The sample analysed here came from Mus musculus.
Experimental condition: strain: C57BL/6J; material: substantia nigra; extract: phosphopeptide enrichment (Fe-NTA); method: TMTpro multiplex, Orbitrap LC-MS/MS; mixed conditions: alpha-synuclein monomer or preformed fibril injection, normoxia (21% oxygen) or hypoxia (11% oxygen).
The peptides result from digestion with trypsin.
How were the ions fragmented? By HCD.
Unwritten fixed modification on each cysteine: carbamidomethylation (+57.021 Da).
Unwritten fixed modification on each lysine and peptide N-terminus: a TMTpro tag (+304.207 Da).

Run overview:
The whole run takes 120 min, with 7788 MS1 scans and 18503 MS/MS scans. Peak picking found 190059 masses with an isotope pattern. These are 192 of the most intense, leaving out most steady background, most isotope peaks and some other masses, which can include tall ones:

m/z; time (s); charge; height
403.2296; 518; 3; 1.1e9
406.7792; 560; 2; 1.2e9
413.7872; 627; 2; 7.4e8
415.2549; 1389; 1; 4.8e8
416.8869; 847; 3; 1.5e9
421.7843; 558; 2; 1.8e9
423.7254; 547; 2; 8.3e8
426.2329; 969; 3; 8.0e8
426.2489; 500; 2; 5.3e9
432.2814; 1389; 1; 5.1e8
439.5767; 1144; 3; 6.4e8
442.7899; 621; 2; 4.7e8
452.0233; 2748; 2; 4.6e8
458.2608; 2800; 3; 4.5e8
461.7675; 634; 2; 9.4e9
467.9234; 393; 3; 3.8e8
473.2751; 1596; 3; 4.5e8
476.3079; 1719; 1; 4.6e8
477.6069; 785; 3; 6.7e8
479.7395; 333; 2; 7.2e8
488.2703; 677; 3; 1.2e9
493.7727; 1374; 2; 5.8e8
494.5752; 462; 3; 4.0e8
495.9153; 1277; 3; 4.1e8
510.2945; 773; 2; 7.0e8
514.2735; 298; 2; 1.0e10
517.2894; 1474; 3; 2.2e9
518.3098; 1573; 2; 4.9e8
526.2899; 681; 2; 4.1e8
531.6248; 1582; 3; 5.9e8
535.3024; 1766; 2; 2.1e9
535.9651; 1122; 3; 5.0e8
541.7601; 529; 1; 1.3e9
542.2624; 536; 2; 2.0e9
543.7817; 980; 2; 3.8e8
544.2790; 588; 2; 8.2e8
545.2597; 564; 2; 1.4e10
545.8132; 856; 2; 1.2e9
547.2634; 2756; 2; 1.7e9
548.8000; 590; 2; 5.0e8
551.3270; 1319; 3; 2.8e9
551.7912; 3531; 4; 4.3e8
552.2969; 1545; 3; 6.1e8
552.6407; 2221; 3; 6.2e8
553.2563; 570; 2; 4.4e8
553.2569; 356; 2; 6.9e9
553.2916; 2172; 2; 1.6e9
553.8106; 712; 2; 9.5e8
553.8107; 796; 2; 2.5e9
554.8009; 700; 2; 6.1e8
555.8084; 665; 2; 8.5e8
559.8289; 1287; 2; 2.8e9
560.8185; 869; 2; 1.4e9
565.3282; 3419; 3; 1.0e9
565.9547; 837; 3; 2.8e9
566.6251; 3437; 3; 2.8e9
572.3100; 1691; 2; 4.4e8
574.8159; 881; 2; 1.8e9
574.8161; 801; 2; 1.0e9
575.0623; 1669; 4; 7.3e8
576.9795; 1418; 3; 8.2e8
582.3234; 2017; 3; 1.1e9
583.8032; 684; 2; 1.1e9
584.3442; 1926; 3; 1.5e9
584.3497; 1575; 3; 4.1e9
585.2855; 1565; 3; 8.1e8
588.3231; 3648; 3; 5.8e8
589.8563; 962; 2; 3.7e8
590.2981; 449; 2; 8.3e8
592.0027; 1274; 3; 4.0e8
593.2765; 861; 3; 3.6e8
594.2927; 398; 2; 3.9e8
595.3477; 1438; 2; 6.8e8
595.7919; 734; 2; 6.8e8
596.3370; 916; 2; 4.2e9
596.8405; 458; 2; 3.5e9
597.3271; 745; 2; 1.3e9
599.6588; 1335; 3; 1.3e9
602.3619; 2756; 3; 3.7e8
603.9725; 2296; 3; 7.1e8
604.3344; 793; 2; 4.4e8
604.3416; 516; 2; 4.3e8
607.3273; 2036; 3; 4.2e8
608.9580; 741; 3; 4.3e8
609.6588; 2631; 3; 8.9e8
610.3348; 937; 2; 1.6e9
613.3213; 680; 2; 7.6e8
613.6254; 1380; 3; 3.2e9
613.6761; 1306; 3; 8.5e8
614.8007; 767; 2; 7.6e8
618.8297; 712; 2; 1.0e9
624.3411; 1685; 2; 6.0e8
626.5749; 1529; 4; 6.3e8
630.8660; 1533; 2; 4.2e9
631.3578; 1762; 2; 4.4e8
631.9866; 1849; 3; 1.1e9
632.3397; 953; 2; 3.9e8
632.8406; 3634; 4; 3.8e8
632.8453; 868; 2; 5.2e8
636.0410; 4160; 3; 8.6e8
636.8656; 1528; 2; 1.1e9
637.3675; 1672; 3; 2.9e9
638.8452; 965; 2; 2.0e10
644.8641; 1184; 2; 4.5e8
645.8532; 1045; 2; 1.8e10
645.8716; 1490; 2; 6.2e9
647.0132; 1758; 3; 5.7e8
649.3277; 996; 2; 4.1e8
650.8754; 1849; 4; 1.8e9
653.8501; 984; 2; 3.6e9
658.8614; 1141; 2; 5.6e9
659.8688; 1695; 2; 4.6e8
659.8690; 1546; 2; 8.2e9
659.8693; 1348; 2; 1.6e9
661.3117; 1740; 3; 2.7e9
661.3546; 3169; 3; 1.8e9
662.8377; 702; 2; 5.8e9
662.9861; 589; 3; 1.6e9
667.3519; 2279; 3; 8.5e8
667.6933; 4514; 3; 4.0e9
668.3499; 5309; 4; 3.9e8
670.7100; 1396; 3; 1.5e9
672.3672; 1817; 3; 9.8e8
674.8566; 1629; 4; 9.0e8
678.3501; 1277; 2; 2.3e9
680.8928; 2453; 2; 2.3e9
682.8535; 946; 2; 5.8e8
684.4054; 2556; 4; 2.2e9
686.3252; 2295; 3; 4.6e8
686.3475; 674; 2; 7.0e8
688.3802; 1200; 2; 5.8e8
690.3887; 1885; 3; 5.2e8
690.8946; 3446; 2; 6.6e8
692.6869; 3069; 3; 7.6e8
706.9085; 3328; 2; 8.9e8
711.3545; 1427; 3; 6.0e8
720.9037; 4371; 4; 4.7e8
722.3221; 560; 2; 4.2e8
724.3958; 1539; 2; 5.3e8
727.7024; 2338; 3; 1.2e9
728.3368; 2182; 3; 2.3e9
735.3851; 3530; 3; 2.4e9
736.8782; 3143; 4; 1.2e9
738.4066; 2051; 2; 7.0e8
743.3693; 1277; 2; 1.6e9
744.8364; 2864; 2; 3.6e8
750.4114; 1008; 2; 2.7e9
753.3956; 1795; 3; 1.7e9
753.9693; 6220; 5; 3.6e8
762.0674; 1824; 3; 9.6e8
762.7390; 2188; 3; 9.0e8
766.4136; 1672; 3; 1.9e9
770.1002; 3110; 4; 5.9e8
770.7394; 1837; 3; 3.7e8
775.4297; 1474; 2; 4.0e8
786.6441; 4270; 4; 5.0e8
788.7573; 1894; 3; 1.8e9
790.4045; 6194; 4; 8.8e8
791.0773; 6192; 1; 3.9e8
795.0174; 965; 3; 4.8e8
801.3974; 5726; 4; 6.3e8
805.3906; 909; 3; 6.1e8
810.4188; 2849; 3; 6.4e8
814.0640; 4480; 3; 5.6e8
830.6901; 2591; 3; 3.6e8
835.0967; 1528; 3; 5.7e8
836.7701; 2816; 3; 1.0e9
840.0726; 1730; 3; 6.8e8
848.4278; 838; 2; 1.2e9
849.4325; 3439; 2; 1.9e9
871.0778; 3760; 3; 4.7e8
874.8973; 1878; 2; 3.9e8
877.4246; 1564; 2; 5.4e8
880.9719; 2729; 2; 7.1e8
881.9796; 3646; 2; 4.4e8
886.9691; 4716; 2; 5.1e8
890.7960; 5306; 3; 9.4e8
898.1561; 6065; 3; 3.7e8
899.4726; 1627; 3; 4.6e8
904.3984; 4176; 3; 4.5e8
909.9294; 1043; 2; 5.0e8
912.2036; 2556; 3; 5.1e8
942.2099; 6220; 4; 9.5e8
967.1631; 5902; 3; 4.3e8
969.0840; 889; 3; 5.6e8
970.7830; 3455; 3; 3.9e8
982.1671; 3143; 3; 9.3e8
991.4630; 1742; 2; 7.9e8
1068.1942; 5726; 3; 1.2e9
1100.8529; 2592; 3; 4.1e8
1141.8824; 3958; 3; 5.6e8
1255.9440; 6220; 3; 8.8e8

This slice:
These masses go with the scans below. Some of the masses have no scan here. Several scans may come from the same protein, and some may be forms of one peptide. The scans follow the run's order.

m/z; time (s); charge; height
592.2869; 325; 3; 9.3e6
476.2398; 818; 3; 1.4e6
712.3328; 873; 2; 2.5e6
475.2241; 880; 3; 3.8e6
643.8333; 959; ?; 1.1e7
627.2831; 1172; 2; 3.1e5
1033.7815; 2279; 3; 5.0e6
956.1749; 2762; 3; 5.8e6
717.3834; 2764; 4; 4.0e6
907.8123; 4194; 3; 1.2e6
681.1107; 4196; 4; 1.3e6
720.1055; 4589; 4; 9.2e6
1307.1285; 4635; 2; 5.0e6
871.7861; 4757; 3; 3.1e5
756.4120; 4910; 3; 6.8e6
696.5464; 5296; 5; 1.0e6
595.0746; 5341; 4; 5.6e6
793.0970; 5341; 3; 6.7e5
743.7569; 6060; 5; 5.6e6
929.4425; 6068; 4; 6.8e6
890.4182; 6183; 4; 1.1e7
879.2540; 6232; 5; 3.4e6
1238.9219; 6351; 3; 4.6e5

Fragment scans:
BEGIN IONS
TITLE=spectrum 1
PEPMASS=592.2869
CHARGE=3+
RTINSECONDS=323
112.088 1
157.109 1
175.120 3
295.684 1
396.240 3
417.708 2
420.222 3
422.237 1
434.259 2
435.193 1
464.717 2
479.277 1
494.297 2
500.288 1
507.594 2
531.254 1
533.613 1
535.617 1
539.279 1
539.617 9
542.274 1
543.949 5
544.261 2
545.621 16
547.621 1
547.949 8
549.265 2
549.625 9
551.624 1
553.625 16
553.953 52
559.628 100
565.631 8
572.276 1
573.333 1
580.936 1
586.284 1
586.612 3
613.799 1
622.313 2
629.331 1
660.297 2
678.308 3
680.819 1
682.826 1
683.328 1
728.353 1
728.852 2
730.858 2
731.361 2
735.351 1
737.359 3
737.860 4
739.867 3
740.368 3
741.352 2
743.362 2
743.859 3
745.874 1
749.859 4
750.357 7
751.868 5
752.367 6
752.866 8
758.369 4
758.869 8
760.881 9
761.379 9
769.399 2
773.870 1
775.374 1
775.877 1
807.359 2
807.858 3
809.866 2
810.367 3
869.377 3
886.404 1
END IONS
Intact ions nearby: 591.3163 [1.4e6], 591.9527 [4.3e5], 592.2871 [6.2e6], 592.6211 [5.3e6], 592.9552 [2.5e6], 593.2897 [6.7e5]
Peak annotations:
y1: 175.12
y4: 420.22
y5: 549.27
y6: 678.31
y7(2+): 417.71
b1: 434.26
b2(2+): 295.68
b7(2+): 613.80
y1-H2O: 157.11
y5-H2O: 531.25
y6-H2O: 660.30
y10-H3PO4(2+): 544.26
y11-H3PO4(2+): 622.31
b2-NH3: 573.33
b5-H3PO4(2+): 422.24
b6-H3PO4(2+): 500.29
b8-H3PO4(2+): 629.33
prec-H3PO4(3+): 559.63
prec-H2O(3+): 586.28
prec-NH3(3+): 586.61
immonium R-NH3: 112.09
Possible sequences:
1. ERPSS(+79.97)REETSGR [uncertain, 60%]
2. ERPS(+79.97)SREETSGR [outside chance, 35%]
Same sequence; the site is what is uncertain.
Protein: Tight junction protein 2 (Tjp2, Q9Z0U1)

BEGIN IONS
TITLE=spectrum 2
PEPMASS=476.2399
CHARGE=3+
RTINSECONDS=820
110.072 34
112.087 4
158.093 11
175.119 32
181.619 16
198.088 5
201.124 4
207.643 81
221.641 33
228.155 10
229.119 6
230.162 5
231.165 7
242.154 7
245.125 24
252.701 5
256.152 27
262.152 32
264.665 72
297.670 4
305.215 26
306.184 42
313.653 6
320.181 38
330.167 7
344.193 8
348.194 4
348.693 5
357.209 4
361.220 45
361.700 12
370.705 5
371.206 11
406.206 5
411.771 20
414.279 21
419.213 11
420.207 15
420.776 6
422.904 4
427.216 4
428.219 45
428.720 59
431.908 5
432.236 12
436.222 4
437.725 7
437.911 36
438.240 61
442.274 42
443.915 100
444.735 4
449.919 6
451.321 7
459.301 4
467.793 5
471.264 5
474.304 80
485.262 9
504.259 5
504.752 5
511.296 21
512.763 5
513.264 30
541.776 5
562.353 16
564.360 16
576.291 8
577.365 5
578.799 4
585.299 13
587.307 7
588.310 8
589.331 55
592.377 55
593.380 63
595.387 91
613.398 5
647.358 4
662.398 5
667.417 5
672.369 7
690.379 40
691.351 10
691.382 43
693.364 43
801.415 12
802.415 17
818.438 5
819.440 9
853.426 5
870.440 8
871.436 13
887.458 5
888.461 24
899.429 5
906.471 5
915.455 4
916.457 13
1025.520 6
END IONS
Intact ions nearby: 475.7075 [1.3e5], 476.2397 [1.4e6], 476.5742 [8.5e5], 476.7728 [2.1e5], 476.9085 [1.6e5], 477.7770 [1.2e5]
Peak annotations:
y1: 175.12
y2: 262.15
y3: 361.22
y4: 474.30
y5: 589.33
y6: 690.38
y7: 818.44
b1: 442.27
b1(2+): 221.64
y1-NH3: 158.09
y2-NH3: 245.13
y3-NH3: 344.19
y6-H2O: 672.37
y7-NH3: 801.42
y8-H3PO4: 887.46
b2-H3PO4: 511.30
b2-H3PO4(2+): 256.15
b3-H3PO4(2+): 320.18
b4-H3PO4(2+): 370.71
b5-H3PO4(2+): 428.22
a1: 414.28
internal TDL: 330.17
immonium H: 110.07
immonium R-NH3: 112.09
whole tag: 305.22
Possible sequences:
1. HS(+79.97)QTDLVSR [secure, 99%]
Protein: Tumor protein p53-inducible protein 11 (Trp53i11, Q4QQM4)

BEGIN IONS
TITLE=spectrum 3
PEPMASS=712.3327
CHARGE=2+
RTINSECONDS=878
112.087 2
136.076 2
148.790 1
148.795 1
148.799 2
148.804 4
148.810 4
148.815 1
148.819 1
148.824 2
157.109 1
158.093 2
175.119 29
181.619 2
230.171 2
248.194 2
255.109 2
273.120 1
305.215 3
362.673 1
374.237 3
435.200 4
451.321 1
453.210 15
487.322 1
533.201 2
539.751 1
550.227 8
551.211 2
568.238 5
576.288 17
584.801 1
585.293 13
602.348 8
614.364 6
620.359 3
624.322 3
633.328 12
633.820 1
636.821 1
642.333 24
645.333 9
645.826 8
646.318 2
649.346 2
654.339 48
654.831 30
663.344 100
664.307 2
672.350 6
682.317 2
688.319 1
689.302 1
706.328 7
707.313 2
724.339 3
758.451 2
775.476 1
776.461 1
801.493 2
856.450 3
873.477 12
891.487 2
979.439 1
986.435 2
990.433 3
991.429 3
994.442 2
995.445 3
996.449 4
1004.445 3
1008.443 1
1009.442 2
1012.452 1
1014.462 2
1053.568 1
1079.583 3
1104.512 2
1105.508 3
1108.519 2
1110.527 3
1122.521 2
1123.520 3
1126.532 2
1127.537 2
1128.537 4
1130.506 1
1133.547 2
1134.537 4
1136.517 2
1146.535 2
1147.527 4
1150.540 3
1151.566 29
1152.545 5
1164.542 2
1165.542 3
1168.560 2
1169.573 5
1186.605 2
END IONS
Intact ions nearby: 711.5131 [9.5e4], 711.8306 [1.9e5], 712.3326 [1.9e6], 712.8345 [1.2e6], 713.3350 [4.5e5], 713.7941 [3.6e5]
Peak annotations:
y1: 175.12
y3: 453.21
y4: 568.24
y5: 724.34
y5(2+): 362.67
b2: 585.29
y1-H2O: 157.11
y1-NH3: 158.09
y2-NH3: 273.12
y3-H2O: 435.20
y4-H2O: 550.23
y4-NH3: 551.21
y5-H2O: 706.33
y5-NH3: 707.31
b2-H3PO4: 487.32
b3-H3PO4: 602.35
b3-H2O: 682.32
b4-H3PO4: 758.45
b5-H3PO4: 873.48
b7-H3PO4: 1151.57
b7-H3PO4(2+): 576.29
prec-H3PO4(2+): 663.34
immonium R-NH3: 112.09
immonium Y: 136.08
whole tag: 305.22
Possible sequences:
1. S(+79.97)IDRDYDR [secure, 99%]
Protein: Tight junction protein 2 (Tjp2, Q9Z0U1)

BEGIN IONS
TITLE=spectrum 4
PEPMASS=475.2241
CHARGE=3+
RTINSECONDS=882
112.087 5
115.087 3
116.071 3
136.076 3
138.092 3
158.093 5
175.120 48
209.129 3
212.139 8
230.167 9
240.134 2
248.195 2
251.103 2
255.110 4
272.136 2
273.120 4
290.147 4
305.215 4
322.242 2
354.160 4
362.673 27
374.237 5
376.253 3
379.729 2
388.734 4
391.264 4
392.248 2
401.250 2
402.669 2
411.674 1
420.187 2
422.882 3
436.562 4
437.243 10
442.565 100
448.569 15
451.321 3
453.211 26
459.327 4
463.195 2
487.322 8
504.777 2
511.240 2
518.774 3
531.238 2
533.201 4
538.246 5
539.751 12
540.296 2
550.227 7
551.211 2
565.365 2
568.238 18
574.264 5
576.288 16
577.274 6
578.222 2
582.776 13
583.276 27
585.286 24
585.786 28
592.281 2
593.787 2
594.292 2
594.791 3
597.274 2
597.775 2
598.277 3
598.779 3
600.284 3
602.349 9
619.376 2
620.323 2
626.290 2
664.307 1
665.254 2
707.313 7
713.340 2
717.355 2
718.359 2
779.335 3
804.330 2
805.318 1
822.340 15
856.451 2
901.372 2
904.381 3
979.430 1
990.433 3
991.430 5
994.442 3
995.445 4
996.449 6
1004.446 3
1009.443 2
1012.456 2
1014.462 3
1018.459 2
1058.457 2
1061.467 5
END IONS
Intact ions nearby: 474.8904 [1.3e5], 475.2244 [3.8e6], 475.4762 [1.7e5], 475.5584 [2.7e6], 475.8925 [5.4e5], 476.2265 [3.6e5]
The same neutral mass as scan 3, in a different charge state and at about the same time. Recurring here: that scan's y1, y3, y4 and y5(2+).
Peak annotations:
y1: 175.12
y2: 290.15
y3: 453.21
y4: 568.24
y5(2+): 362.67
y6(2+): 420.19
y1-NH3: 158.09
y2-H2O: 272.14
y2-NH3: 273.12
y4-H2O: 550.23
y4-NH3: 551.21
y5-NH3: 707.31
y5-NH3(2+): 354.16
y6-NH3: 822.34
y6-NH3(2+): 411.67
b2-H3PO4: 487.32
b3-H3PO4: 602.35
b4-H3PO4(2+): 379.73
b5-H3PO4(2+): 437.24
b6-H3PO4(2+): 518.77
b7-H3PO4(2+): 576.29
prec-H3PO4(3+): 442.57
immonium R-NH3: 112.09
immonium Y: 136.08
whole tag: 305.22
Possible sequences:
1. S(+79.97)IDRDYDR [secure, 99%]
Protein: Tight junction protein 2 (Tjp2, Q9Z0U1)

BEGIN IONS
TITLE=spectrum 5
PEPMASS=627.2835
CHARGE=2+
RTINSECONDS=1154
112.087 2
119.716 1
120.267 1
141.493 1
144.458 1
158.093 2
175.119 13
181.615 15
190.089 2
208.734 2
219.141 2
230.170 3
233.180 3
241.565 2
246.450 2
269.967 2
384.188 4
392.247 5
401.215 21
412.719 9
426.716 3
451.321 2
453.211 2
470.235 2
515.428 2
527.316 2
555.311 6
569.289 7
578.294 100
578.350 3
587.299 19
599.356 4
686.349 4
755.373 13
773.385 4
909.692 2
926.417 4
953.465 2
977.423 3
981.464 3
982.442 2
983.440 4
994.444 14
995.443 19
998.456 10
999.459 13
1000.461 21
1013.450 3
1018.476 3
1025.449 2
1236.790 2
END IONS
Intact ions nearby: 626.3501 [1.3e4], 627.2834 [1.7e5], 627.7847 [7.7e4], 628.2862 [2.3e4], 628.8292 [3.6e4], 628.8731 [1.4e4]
Peak annotations:
y1: 175.12
y3: 401.22
b1: 392.25
b2: 555.31
b3: 686.35
y1-NH3: 158.09
y3-NH3: 384.19
y4-H3PO4: 470.24
b4-H3PO4: 755.37
b6-H3PO4: 981.46
a2: 527.32
prec-H3PO4(2+): 578.29
immonium R-NH3: 112.09
Possible sequences:
1. SYMS(+79.97)PER [secure, 98%]
Protein: Dual specificity mitogen-activated protein kinase kinase 1 (Map2k1, P31938) (or a close relative)

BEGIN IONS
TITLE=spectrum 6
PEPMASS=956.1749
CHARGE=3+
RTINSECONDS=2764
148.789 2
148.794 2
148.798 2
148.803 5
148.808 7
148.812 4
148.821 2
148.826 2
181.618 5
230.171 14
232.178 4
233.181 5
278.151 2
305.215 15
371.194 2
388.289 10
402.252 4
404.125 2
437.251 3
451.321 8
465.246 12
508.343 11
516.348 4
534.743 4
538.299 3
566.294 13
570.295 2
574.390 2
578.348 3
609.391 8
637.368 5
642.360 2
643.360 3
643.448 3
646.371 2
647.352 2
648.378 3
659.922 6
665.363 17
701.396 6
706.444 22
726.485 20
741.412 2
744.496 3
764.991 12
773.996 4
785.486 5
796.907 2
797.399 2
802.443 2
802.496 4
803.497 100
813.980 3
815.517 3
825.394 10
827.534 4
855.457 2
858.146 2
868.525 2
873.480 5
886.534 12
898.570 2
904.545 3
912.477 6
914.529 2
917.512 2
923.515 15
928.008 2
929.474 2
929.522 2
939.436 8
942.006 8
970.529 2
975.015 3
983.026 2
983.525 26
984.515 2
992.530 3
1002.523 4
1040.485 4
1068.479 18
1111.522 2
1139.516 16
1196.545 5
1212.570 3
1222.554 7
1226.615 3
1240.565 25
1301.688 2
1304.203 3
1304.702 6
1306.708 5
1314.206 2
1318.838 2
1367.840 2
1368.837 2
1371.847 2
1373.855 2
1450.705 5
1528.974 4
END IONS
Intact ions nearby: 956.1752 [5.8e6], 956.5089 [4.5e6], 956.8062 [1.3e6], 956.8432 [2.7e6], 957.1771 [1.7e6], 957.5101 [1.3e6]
Peak annotations:
y1: 451.32
y2: 508.34
y3: 609.39
y4: 706.44
y5: 803.50
y5(2+): 402.25
y6: 984.52
y9(2+): 813.98
b1: 465.25
b2: 566.29
b3: 665.36
b4: 825.39
b5: 939.44
b6: 1068.48
b7: 1139.52
b8: 1240.57
b10: 1450.71
b11(2+): 942.01
y5-H2O: 785.49
y6-H3PO4: 886.53
y7-H3PO4: 1318.84
y7-H3PO4(2+): 659.92
y9-H3PO4: 1528.97
y9-H3PO4(2+): 764.99
y10-H3PO4(2+): 815.52
b3-H2O: 647.35
b8-H2O: 1222.55
b12-H3PO4(2+): 983.53
a1: 437.25
a2: 538.30
a3: 637.37
a4: 797.40
a6: 1040.49
a7: 1111.52
a8: 1212.57
prec-H3PO4(3+): 923.52
internal CNE: 404.13
internal PIK: 643.45
internal TPIK: 744.50
whole tag: 305.22
Possible sequences:
1. CTVCNEATPIKT(+79.97)PPTGK [secure, 99%]
Protein: Type 2 phosphatidylinositol 4,5-bisphosphate 4-phosphatase (Pip4p2, Q9CZX7)

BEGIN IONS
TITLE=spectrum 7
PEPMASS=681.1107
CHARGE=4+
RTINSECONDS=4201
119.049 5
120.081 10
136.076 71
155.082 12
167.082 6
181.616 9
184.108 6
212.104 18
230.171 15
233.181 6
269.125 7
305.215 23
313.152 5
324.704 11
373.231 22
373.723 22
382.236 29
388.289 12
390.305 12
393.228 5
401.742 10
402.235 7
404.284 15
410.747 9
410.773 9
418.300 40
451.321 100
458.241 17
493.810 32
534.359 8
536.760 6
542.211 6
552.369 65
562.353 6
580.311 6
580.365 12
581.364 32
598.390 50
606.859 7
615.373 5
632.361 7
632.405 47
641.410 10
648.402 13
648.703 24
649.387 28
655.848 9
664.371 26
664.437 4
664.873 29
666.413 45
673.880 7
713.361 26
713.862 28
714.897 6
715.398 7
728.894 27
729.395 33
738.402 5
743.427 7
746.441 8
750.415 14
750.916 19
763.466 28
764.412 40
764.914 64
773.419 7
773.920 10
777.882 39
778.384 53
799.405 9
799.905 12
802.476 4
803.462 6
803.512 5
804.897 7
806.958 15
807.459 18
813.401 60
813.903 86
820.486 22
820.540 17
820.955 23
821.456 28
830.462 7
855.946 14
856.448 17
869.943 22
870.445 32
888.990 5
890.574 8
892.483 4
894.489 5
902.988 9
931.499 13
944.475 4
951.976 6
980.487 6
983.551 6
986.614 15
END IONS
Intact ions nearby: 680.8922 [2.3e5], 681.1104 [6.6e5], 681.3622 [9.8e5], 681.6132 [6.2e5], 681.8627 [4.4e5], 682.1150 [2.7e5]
Peak annotations:
y1: 451.32
y2: 552.37
y3: 666.41
y4: 763.47
y4(2+): 382.24
y5: 820.49
y5(2+): 410.75
y6: 983.55
b1: 404.28
b3: 664.44
b4: 820.54
b4(2+): 410.77
b8(2+): 655.85
b9(2+): 713.36
b10(2+): 777.88
b11(2+): 813.40
b12(2+): 869.94
y2-H2O: 534.36
y3-H2O: 648.40
y3-NH3: 649.39
y3-H2O(2+): 324.70
y4-NH3: 746.44
y4-H2O(2+): 373.23
y4-NH3(2+): 373.72
y5-H2O: 802.48
y5-NH3: 803.46
y5-H2O(2+): 401.74
y5-NH3(2+): 402.24
b4-NH3: 803.51
b6-H3PO4: 986.61
b6-H3PO4(2+): 493.81
b8-H3PO4(2+): 606.86
b9-H3PO4(2+): 664.37
b10-H3PO4(2+): 728.89
b11-H3PO4(2+): 764.41
b12-H3PO4(2+): 820.96
internal GP: 155.08
internal PN-CO: 184.11
internal PN: 212.10
internal GPN: 269.13
internal PNT: 313.15
internal PEDEA: 542.21
immonium F: 120.08
immonium Y: 136.08
whole tag: 305.22
b9-H3PO4(2+) iso1: 664.87
b9(2+) iso1: 713.86
b10-H3PO4(2+) iso1: 729.40
b11-H3PO4(2+) iso1: 764.91
b10(2+) iso1: 778.38
b11(2+) iso1: 813.90
b12-H3PO4(2+) iso1: 821.46
b12(2+) iso1: 870.45
Possible sequences:
1. VFLRPS(+79.97)PEDEAIYGPNTK [secure, 99%]
Protein: Tight junction protein 2 (Tjp2, Q9Z0U1)

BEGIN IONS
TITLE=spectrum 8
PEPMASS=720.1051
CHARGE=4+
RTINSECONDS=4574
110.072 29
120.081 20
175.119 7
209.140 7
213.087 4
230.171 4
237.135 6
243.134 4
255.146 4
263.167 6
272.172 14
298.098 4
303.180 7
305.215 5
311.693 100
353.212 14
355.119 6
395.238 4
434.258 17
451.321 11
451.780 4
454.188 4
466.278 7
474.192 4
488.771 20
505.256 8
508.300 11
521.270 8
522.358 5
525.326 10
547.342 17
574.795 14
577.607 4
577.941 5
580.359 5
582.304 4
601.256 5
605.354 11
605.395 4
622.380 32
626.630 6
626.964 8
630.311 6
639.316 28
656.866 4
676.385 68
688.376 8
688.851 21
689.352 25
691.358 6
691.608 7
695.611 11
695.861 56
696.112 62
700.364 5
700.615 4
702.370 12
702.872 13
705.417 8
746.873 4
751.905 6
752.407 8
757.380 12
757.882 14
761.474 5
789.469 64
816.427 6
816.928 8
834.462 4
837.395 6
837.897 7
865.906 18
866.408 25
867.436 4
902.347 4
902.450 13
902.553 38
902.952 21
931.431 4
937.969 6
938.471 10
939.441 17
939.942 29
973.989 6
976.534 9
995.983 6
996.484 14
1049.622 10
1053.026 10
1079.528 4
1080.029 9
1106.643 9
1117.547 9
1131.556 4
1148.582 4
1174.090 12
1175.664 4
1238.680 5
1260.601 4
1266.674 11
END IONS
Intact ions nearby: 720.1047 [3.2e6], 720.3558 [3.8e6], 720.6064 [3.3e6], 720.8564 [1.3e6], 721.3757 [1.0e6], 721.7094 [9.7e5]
Peak annotations:
y1: 175.12
y2: 272.17
y4: 525.33
y4(2+): 263.17
y5: 622.38
y5(2+): 311.69
b1: 434.26
b2: 547.34
b3: 676.39
b4: 789.47
b5: 902.55
b6: 1049.62
b7: 1106.64
b8: 1266.67
b9(2+): 702.37
b10(2+): 751.91
b11(2+): 816.43
b13(2+): 902.45
b14(2+): 937.97
y2-NH3: 255.15
y4-NH3: 508.30
y5-NH3: 605.35
y5-NH3(2+): 303.18
y6-H3PO4: 705.42
y6-H3PO4(2+): 353.21
y7-H3PO4: 834.46
y9-H3PO4: 976.53
y9-H3PO4(2+): 488.77
y11-H3PO4: 1148.58
y11-H3PO4(2+): 574.80
y12-H3PO4(2+): 639.32
y13-H3PO4(2+): 688.85
y14-H3PO4(2+): 757.38
y15-H3PO4(2+): 837.40
y16-H3PO4(2+): 865.91
y17-H3PO4(2+): 939.44
y18-H3PO4(2+): 995.98
b17-H3PO4(2+): 1079.53
a4: 761.47
a8: 1238.68
prec-H3PO4(4+): 695.61
internal HV-CO: 209.14
internal HV: 237.14
internal LE: 243.13
internal CH: 298.10
internal GCH: 355.12
internal GCHV: 454.19
immonium H: 110.07
immonium F: 120.08
whole tag: 305.22
y13-H3PO4(2+) iso1: 689.35
b9(2+) iso1: 702.87
b10(2+) iso1: 752.41
y14-H3PO4(2+) iso1: 757.88
b11(2+) iso1: 816.93
y15-H3PO4(2+) iso1: 837.90
y16-H3PO4(2+) iso1: 866.41
b13(2+) iso1: 902.95
b14(2+) iso1: 938.47
y17-H3PO4(2+) iso1: 939.94
b17-H3PO4(2+) iso1: 1080.03
Possible sequences:
1. ELELLFGCHVEGDAAET(+79.97)PPRPR [secure, 99%]
Protein: Dual specificity mitogen-activated protein kinase kinase 1 (Map2k1, P31938)

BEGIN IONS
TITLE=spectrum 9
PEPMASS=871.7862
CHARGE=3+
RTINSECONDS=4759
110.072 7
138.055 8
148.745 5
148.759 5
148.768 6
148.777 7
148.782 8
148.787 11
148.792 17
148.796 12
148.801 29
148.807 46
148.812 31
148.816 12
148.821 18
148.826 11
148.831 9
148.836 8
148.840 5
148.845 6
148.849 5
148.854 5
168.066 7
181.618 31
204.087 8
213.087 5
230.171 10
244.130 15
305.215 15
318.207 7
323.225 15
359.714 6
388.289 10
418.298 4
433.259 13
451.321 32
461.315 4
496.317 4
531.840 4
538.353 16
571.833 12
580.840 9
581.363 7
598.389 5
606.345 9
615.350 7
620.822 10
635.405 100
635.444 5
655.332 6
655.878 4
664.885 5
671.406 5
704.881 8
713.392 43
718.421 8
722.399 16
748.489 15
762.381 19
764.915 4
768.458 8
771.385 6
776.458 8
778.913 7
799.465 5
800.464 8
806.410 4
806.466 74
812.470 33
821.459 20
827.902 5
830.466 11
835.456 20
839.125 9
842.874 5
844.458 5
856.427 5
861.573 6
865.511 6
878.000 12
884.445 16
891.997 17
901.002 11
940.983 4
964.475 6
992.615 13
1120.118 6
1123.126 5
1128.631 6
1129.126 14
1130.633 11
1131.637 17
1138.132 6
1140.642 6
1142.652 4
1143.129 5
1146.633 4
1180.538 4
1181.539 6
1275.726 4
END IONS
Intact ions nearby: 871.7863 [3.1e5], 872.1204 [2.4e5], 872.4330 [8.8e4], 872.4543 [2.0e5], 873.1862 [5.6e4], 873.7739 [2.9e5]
Peak annotations:
y1: 451.32
y2: 538.35
y3: 635.41
y3(2+): 318.21
y4: 748.49
y5: 861.57
y6: 992.62
b1: 461.32
b4: 856.43
b7(2+): 620.82
y9-H3PO4: 1275.73
b7-H3PO4: 1142.65
b7-H3PO4(2+): 571.83
b8-H3PO4(2+): 655.33
b10-H3PO4(2+): 762.38
b11-H3PO4(2+): 827.90
b12-H3PO4(2+): 884.45
b13-H3PO4(2+): 940.98
prec-H3PO4(3+): 839.13
whole tag: 305.22
Possible sequences:
1. RS(+79.97)LDRLDS(+79.97)VDMLLPSK [secure, 99%]
Protein: Disks large-associated protein 4 (Dlgap4, B1AZP2)

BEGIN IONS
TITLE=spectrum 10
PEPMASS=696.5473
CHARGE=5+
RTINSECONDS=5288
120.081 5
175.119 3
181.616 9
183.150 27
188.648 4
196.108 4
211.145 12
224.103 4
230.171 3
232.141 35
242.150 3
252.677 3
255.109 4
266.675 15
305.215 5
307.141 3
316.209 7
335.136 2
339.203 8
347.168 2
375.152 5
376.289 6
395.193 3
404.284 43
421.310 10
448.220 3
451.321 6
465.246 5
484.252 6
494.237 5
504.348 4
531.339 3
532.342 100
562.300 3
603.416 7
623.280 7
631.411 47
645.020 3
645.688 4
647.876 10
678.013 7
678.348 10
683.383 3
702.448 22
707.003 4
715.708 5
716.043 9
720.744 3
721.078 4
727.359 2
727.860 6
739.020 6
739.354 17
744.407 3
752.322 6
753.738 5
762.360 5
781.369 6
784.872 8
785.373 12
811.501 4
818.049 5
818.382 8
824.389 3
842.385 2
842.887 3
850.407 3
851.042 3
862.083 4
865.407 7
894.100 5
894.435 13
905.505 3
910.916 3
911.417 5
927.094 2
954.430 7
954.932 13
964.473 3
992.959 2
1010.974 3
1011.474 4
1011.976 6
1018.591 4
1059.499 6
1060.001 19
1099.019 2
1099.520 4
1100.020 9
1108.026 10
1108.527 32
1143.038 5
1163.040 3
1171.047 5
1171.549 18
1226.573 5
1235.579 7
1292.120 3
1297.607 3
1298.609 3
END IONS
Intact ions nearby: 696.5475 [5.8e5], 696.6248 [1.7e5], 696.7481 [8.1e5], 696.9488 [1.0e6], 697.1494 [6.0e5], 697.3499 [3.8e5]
Peak annotations:
y1: 175.12
y2: 232.14
y3: 347.17
y4: 494.24
y5: 623.28
y6: 752.32
y7: 865.41
y8: 964.47
y11: 1297.61
y12(2+): 727.36
y13(2+): 784.87
y14(2+): 842.39
y15(2+): 910.92
y16(2+): 954.43
y17(2+): 1010.97
y18(2+): 1059.50
y19(2+): 1108.03
y19(3+): 739.02
b1: 404.28
b2: 532.34
b3: 631.41
b4: 702.45
y19-H2O(2+): 1099.02
y19-NH3(2+): 1099.52
y21-H3PO4(2+): 1171.05
a1: 376.29
a2: 504.35
a3: 603.42
internal PL-CO: 183.15
internal PL: 211.15
internal LQ: 242.15
internal PLQ: 339.20
immonium F: 120.08
whole tag: 305.22
y13(2+) iso1: 785.37
y14(2+) iso1: 842.89
y15(2+) iso1: 911.42
y16(2+) iso1: 954.93
y17(2+) iso1: 1011.47
y17(2+) iso2: 1011.98
y19-NH3(2+) iso1: 1100.02
y11 iso1: 1298.61
Possible sequences:
1. VQVAPLQGS(+79.97)PPLSHDDRGFEVIEEFDGR [secure, 99%]
Protein: Tight junction protein 2 (Tjp2, Q9Z0U1)

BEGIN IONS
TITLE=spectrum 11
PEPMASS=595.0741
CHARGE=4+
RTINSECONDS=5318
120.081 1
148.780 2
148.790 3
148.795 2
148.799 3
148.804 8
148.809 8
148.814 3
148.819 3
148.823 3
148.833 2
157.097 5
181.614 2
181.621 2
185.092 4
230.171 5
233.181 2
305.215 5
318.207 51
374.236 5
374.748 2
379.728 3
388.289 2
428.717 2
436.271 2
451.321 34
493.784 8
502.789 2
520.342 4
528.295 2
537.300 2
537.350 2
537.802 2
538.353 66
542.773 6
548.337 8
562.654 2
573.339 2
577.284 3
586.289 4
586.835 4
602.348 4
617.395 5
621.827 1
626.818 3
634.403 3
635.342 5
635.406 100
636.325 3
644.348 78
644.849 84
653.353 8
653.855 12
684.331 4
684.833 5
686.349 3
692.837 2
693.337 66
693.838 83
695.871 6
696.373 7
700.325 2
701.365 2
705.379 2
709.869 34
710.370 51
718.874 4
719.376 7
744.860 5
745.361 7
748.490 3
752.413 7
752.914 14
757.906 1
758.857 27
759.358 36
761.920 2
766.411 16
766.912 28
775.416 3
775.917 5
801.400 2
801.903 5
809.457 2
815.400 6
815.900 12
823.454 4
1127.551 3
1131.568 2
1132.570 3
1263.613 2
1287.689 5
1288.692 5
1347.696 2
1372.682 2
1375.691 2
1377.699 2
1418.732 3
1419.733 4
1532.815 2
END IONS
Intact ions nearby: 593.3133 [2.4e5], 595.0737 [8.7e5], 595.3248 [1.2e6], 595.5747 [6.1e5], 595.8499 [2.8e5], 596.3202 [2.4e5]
Compared with scan 9, the neutral mass is about 236.07 Da lighter. Recurring here: scan 9's y1, y2, y3, y3(2+) and y4.
Peak annotations:
y1: 451.32
y2: 538.35
y3: 635.41
y3(2+): 318.21
y4: 748.49
y4(2+): 374.75
b3: 700.33
b4(2+): 428.72
b6(2+): 542.77
b7(2+): 586.29
b9(2+): 693.34
b10(2+): 758.86
b11(2+): 815.40
y2-H2O: 520.34
y3-H2O: 617.40
y10-NH3(2+): 696.37
y11-NH3(2+): 752.91
b3-H3PO4: 602.35
b4-H3PO4(2+): 379.73
b5-H3PO4(2+): 436.27
b6-H3PO4(2+): 493.78
b7-H3PO4(2+): 537.30
b7-H2O(2+): 577.28
b8-H3PO4(2+): 586.84
b8-H2O(2+): 626.82
b9-H3PO4: 1287.69
b9-H3PO4(2+): 644.35
b9-H2O(2+): 684.33
b10-H3PO4: 1418.73
b10-H3PO4(2+): 709.87
b11-H3PO4(2+): 766.41
internal PS-CO: 157.10
internal PS: 185.09
whole tag: 305.22
b7-H3PO4(2+) iso1: 537.80
b9-H3PO4(2+) iso1: 644.85
b9-H2O(2+) iso1: 684.83
b9(2+) iso1: 693.84
b10-H3PO4(2+) iso1: 710.37
b10(2+) iso1: 759.36
b11-H3PO4(2+) iso1: 766.91
b9-H3PO4 iso1: 1288.69
b10-H3PO4 iso1: 1419.73
Possible sequences:
1. S(+79.97)LDRLDSVDMLLPSK [secure, 99%]
Protein: Disks large-associated protein 4 (Dlgap4, B1AZP2)

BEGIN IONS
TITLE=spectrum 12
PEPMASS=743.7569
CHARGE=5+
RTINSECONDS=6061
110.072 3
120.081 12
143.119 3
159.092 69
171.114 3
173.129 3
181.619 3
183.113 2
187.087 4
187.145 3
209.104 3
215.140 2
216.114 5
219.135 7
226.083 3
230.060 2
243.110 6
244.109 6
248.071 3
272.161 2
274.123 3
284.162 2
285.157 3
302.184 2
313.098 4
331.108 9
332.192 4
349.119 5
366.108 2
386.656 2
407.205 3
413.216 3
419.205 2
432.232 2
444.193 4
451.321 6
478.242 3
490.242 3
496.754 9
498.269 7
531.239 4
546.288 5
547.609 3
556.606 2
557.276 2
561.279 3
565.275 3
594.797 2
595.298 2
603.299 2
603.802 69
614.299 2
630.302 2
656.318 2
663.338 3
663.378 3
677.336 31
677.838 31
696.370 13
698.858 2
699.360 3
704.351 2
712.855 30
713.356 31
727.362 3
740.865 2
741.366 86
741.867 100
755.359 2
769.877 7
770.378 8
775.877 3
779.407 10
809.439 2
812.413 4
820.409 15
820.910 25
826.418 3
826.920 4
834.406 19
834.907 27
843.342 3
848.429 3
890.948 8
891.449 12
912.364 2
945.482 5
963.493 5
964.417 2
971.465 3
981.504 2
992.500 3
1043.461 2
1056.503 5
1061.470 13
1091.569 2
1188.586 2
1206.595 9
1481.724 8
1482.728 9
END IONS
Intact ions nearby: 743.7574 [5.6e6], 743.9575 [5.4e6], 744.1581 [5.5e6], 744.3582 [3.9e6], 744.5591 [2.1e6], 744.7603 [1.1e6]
Peak annotations:
y2: 219.14
y5: 498.27
y7: 696.37
y9: 964.42
y10: 1061.47
y10(2+): 531.24
b3: 663.38
b3(2+): 332.19
b5(2+): 432.23
b6: 992.50
b6(2+): 496.75
b7: 1091.57
b7(2+): 546.29
b8: 1206.60
b8(2+): 603.80
b9(2+): 677.34
b10(2+): 712.86
b11: 1481.72
b11(2+): 741.37
b12(2+): 834.41
b13(2+): 890.95
y3-H2O: 272.16
y8-H3PO4: 779.41
y10-H3PO4: 963.49
y10-H2O: 1043.46
y12-H3PO4(2+): 603.30
b8-H2O: 1188.59
b8-H2O(2+): 594.80
internal IG-CO: 143.12
internal IG: 171.11
internal TI-CO: 187.15
internal HA: 209.10
internal TI: 215.14
internal GW-CO: 216.11
internal CS-H2O: 230.06
internal NQ: 243.11
internal GW: 244.11
internal CS: 248.07
internal LC: 274.12
internal GLN: 285.16
internal CST-H2O: 331.11
internal CST: 349.12
internal PST(+79.97): 366.11
internal PTHA: 407.21
internal GLNQ: 413.22
internal PTHAA: 478.24
internal PTHAAS: 565.28
immonium H: 110.07
immonium F: 120.08
immonium W: 159.09
b8-H2O(2+) iso1: 595.30
b9(2+) iso1: 677.84
b10(2+) iso1: 713.36
b11(2+) iso1: 741.87
b12(2+) iso1: 834.91
b13(2+) iso1: 891.45
b11 iso1: 1482.73
Possible sequences:
1. RSDAEEVDFAGWLCSTIGLNQPST(+79.97)PTHAASI [probable, 95%]
2. RSDAEEVDFAGWLCSTIGLNQPS(+79.97)TPTHAASI [outside chance, 5%]
Same sequence; the site is what is uncertain.
Protein: Dual specificity mitogen-activated protein kinase kinase 1 (Map2k1, P31938)

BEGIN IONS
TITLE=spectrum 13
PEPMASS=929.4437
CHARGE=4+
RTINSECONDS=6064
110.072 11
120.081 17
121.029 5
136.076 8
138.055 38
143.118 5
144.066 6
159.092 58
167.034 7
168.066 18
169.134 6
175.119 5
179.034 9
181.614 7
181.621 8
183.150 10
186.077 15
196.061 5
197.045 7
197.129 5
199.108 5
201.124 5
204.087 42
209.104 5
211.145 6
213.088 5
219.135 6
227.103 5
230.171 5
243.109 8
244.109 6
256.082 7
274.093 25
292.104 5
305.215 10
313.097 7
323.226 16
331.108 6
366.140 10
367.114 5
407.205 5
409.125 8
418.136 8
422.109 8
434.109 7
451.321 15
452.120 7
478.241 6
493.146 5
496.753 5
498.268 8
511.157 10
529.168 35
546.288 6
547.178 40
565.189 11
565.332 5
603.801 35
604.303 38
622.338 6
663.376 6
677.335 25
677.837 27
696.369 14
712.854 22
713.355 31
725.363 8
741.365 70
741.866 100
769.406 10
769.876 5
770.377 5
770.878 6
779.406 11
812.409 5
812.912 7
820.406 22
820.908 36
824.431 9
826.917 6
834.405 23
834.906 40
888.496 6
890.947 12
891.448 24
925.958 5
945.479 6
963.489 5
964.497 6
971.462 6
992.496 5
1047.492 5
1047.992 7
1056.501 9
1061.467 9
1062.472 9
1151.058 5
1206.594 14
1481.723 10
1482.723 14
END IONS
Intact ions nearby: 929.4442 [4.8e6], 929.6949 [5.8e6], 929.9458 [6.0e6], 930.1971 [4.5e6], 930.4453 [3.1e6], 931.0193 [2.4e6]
Same neutral mass as scan 12, at another charge and at about the same time. Shared peaks include that scan's b11, b11(2+), b12(2+), b13(2+), y2, y5, y7 and y10.
Peak annotations:
y2: 219.14
y5: 498.27
y7: 696.37
y10: 1061.47
b3: 663.38
b6: 992.50
b6(2+): 496.75
b7(2+): 546.29
b8: 1206.59
b8(2+): 603.80
b9(2+): 677.34
b10(2+): 712.85
b11: 1481.72
b11(2+): 741.37
b12(2+): 834.41
b13(2+): 890.95
y2-H2O: 201.12
y8-H3PO4: 779.41
y10-H3PO4: 963.49
a6: 964.50
internal PTHA: 407.21
internal PTHAA: 478.24
immonium H: 110.07
immonium F: 120.08
immonium W: 159.09
whole tag: 305.22
b8(2+) iso1: 604.30
b9(2+) iso1: 677.84
b10(2+) iso1: 713.36
b11(2+) iso1: 741.87
b12(2+) iso1: 834.91
b13(2+) iso1: 891.45
y10 iso1: 1062.47
b11 iso1: 1482.72
Possible sequences:
1. RSDAEEVDFAGWLCSTIGLNQPST(+79.97)PTHAASI [favoured, 70%]
2. RSDAEEVDFAGWLCSTIGLNQPS(+79.97)TPTHAASI [outside chance, 15%]
Same sequence; the site is what is uncertain.
Protein: Dual specificity mitogen-activated protein kinase kinase 1 (Map2k1, P31938)

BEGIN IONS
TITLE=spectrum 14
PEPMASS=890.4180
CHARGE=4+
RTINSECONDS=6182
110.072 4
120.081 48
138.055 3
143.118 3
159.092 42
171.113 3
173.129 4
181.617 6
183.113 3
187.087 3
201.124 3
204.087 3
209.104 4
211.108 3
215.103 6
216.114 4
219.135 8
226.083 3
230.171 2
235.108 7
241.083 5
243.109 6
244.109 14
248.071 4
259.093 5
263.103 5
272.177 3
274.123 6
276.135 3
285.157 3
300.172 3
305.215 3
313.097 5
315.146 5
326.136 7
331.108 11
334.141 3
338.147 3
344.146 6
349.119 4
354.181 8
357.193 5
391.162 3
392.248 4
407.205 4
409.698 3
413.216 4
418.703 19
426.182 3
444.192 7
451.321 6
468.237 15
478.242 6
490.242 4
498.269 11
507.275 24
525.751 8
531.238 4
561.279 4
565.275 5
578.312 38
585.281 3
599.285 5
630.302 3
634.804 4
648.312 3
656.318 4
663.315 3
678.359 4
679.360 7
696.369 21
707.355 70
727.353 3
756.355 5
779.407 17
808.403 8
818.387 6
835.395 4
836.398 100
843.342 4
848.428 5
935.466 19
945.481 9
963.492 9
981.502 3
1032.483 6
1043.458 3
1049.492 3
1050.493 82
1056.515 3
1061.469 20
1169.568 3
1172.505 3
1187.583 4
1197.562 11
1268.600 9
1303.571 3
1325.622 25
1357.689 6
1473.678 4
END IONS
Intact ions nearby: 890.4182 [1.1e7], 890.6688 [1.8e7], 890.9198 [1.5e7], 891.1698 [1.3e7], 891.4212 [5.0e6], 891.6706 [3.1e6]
Compared with scan 12, the neutral mass is about 156.11 Da lighter. Shared peaks include scan 12's y2, y5, y7, y10 and y10(2+). Moved by the same mass: scan 12's b3 to 507.28 (b2 here), b6 to 836.40 (b5 here), b7 to 935.47 (b6 here), b8 to 1050.49 (b7 here), b11 to 1325.62 (b10 here).
Peak annotations:
y2: 219.14
y5: 498.27
y7: 696.37
y10: 1061.47
y10(2+): 531.24
y12: 1303.57
y14: 1473.68
b1: 392.25
b2: 507.28
b3: 578.31
b4: 707.36
b5: 836.40
b6: 935.47
b7: 1050.49
b8: 1197.56
b9: 1268.60
b10: 1325.62
y2-H2O: 201.12
y7-H2O: 678.36
y8-H3PO4: 779.41
y10-H3PO4: 963.49
y10-H2O: 1043.46
y11-NH3: 1172.51
y16-H2O(2+): 835.40
b5-H2O: 818.39
b7-H2O: 1032.48
a4: 679.36
a5: 808.40
a8: 1169.57
internal IG-CO: 143.12
internal IG: 171.11
internal HA: 209.10
internal VD: 215.10
internal GW-CO: 216.11
internal DF-CO: 235.11
internal EE-H2O: 241.08
internal NQ: 243.11
internal GW: 244.11
internal CS: 248.07
internal EE: 259.09
internal DF: 263.10
internal WL-CO: 272.18
internal LC: 274.12
internal FAG: 276.14
internal GLN: 285.16
internal WL: 300.17
internal AGW: 315.15
internal EVD-H2O: 326.14
internal CST-H2O: 331.11
internal DFA: 334.14
internal EVD: 344.15
internal CST: 349.12
internal GWL: 357.19
internal DFAG: 391.16
internal PTHA: 407.21
internal GLNQ: 413.22
internal PTHAA: 478.24
internal PTHAAS: 565.28
immonium H: 110.07
immonium F: 120.08
immonium W: 159.09
whole tag: 305.22
Possible sequences:
1. SDAEEVDFAGWLCSTIGLNQPST(+79.97)PTHAASI [probable, 95%]
Protein: Dual specificity mitogen-activated protein kinase kinase 1 (Map2k1, P31938)

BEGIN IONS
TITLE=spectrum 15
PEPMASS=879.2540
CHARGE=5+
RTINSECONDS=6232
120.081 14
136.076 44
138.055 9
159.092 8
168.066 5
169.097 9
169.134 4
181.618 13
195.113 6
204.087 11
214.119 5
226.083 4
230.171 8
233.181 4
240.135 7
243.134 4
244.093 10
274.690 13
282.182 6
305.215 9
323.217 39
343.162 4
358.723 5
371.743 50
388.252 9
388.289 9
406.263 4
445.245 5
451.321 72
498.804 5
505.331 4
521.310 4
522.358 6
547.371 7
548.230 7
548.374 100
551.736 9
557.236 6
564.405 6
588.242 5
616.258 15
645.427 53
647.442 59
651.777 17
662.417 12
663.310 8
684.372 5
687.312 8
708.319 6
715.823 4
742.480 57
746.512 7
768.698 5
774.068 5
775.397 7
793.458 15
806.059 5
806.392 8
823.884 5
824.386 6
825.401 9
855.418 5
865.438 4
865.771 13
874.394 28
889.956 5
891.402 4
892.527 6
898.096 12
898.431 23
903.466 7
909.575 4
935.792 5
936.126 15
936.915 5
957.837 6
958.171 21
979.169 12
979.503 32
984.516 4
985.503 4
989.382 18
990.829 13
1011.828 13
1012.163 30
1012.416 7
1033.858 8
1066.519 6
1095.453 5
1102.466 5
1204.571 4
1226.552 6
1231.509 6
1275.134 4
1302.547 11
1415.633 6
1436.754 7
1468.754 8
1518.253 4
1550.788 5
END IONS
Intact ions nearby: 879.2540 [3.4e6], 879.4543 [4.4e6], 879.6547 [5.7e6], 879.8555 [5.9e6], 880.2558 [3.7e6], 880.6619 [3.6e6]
Peak annotations:
y1: 451.32
y2: 548.37
y2(2+): 274.69
y3: 645.43
y3(2+): 323.22
y4: 742.48
y4(2+): 371.74
b1: 406.26
b4(2+): 358.72
b12(2+): 823.88
internal VNE: 343.16
immonium F: 120.08
immonium Y: 136.08
whole tag: 305.22
b12(2+) iso1: 824.39
Possible sequences:
1. TPGRPLS(+79.97)SYGMDSRPPM(+15.99)AIFELLDYIVNEPPPK [outside chance, 25%]
2. TPGRPLSS(+79.97)YGMDSRPPM(+15.99)AIFELLDYIVNEPPPK [outside chance, 20%]
3. TPGRPLSSY(+79.97)GMDSRPPM(+15.99)AIFELLDYIVNEPPPK [outside chance, 5%]
4. TPGRPLS(+79.97)SYGM(+15.99)DSRPPMAIFELLDYIVNEPPPK [outside chance, 5%]
5. something else [uncertain, 45%]
Same sequence; the site is what is uncertain.
Protein: Dual specificity mitogen-activated protein kinase kinase 1 (Map2k1, P31938), if the peptide is right

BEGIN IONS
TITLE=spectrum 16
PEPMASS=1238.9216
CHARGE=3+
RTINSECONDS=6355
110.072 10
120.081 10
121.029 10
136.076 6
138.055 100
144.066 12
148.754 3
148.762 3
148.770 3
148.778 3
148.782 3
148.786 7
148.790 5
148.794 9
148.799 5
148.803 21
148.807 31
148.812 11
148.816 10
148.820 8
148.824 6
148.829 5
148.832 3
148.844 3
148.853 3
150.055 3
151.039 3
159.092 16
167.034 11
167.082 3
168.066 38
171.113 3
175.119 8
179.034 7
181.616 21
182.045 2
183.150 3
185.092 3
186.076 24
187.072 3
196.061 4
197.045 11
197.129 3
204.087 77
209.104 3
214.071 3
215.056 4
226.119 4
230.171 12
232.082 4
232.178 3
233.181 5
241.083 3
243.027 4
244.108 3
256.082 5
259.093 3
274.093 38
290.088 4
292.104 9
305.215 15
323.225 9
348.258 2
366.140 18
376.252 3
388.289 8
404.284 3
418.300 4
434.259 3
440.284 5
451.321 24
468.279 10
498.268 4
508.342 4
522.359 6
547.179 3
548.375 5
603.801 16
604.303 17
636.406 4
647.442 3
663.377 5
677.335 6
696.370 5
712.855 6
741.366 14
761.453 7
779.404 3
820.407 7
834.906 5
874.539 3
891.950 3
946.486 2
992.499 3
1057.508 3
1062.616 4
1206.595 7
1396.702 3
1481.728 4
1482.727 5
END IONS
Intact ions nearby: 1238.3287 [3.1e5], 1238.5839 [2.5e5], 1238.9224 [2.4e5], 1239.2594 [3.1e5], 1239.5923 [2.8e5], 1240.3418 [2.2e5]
The same neutral mass as scan 12, in a different charge state, but 5 min later. The peaks in common include scan 12's b8, b8(2+), b9(2+), b10(2+), b11, b11(2+), y5 and y7.
Peak annotations:
y5: 498.27
y7: 696.37
b3: 663.38
b6: 992.50
b8: 1206.60
b8(2+): 603.80
b9(2+): 677.34
b10(2+): 712.86
b11: 1481.73
b11(2+): 741.37
y8-H3PO4: 779.40
immonium H: 110.07
immonium F: 120.08
immonium W: 159.09
whole tag: 305.22
b8(2+) iso1: 604.30
b11 iso1: 1482.73
Possible sequences:
1. RSDAEEVDFAGWLCSTIGLNQPST(+79.97)PTHAASI [uncertain, 50%]
2. RSDAEEVDFAGWLCSTIGLNQPS(+79.97)TPTHAASI [outside chance, 30%]
3. something else [outside chance, 20%]
Same sequence; the site is what is uncertain.
Protein: Dual specificity mitogen-activated protein kinase kinase 1 (Map2k1, P31938)

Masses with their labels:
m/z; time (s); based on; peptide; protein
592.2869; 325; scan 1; ERPSS(+79.97)REETSGR (site uncertain); Tjp2
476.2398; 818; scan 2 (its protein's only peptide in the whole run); HS(+79.97)QTDLVSR; Trp53i11 (rests on one peptide)
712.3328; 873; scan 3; S(+79.97)IDRDYDR; Tjp2
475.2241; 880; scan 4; S(+79.97)IDRDYDR; Tjp2
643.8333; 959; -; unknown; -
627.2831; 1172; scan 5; SYMS(+79.97)PER; Map2k1 (or a close relative)
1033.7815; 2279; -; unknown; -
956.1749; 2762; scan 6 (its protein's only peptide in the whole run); CTVCNEATPIKT(+79.97)PPTGK; Pip4p2 (rests on one peptide)
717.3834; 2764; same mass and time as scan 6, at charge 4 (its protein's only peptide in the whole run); CTVCNEATPIKT(+79.97)PPTGK; Pip4p2 (rests on one peptide)
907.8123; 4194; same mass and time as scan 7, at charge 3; VFLRPS(+79.97)PEDEAIYGPNTK; Tjp2
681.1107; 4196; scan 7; VFLRPS(+79.97)PEDEAIYGPNTK; Tjp2
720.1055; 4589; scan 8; ELELLFGCHVEGDAAET(+79.97)PPRPR; Map2k1
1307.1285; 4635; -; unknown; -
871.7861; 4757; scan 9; RS(+79.97)LDRLDS(+79.97)VDMLLPSK; Dlgap4
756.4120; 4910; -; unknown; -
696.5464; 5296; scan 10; VQVAPLQGS(+79.97)PPLSHDDRGFEVIEEFDGR; Tjp2
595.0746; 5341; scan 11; S(+79.97)LDRLDSVDMLLPSK; Dlgap4
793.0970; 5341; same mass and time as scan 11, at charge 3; S(+79.97)LDRLDSVDMLLPSK; Dlgap4
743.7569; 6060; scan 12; RSDAEEVDFAGWLCSTIGLNQPST(+79.97)PTHAASI (site uncertain); Map2k1
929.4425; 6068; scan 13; RSDAEEVDFAGWLCSTIGLNQPST(+79.97)PTHAASI (site uncertain); Map2k1
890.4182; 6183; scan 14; SDAEEVDFAGWLCSTIGLNQPST(+79.97)PTHAASI; Map2k1
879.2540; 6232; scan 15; TPGRPLS(+79.97)SYGMDSRPPM(+15.99)AIFELLDYIVNEPPPK (only a guess); Map2k1, if the peptide is right
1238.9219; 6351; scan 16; RSDAEEVDFAGWLCSTIGLNQPST(+79.97)PTHAASI (site uncertain); Map2k1

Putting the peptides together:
- Scans 1, 3, 4, 7 and 10: 4 peptides of Tight junction protein 2 (Tjp2, Q9Z0U1). These scans cover residues 99-126, 213-220, 417-428 and 474-491 of its 1167 residues.
- Scans 5, 8, 12, 13, 14 and 16: 4 peptides of Dual specificity mitogen-activated protein kinase kinase 1 (Map2k1, P31938). These scans cover residues 228-234, 270-291 and 363-393 of its 393 residues. 1 of the peptides could also come from a close relative. Scan 15 may belong here too.
- Scans 9 and 11: 2 peptides of Disks large-associated protein 4 (Dlgap4, B1AZP2). These scans cover residues 414-429 of its 992 residues.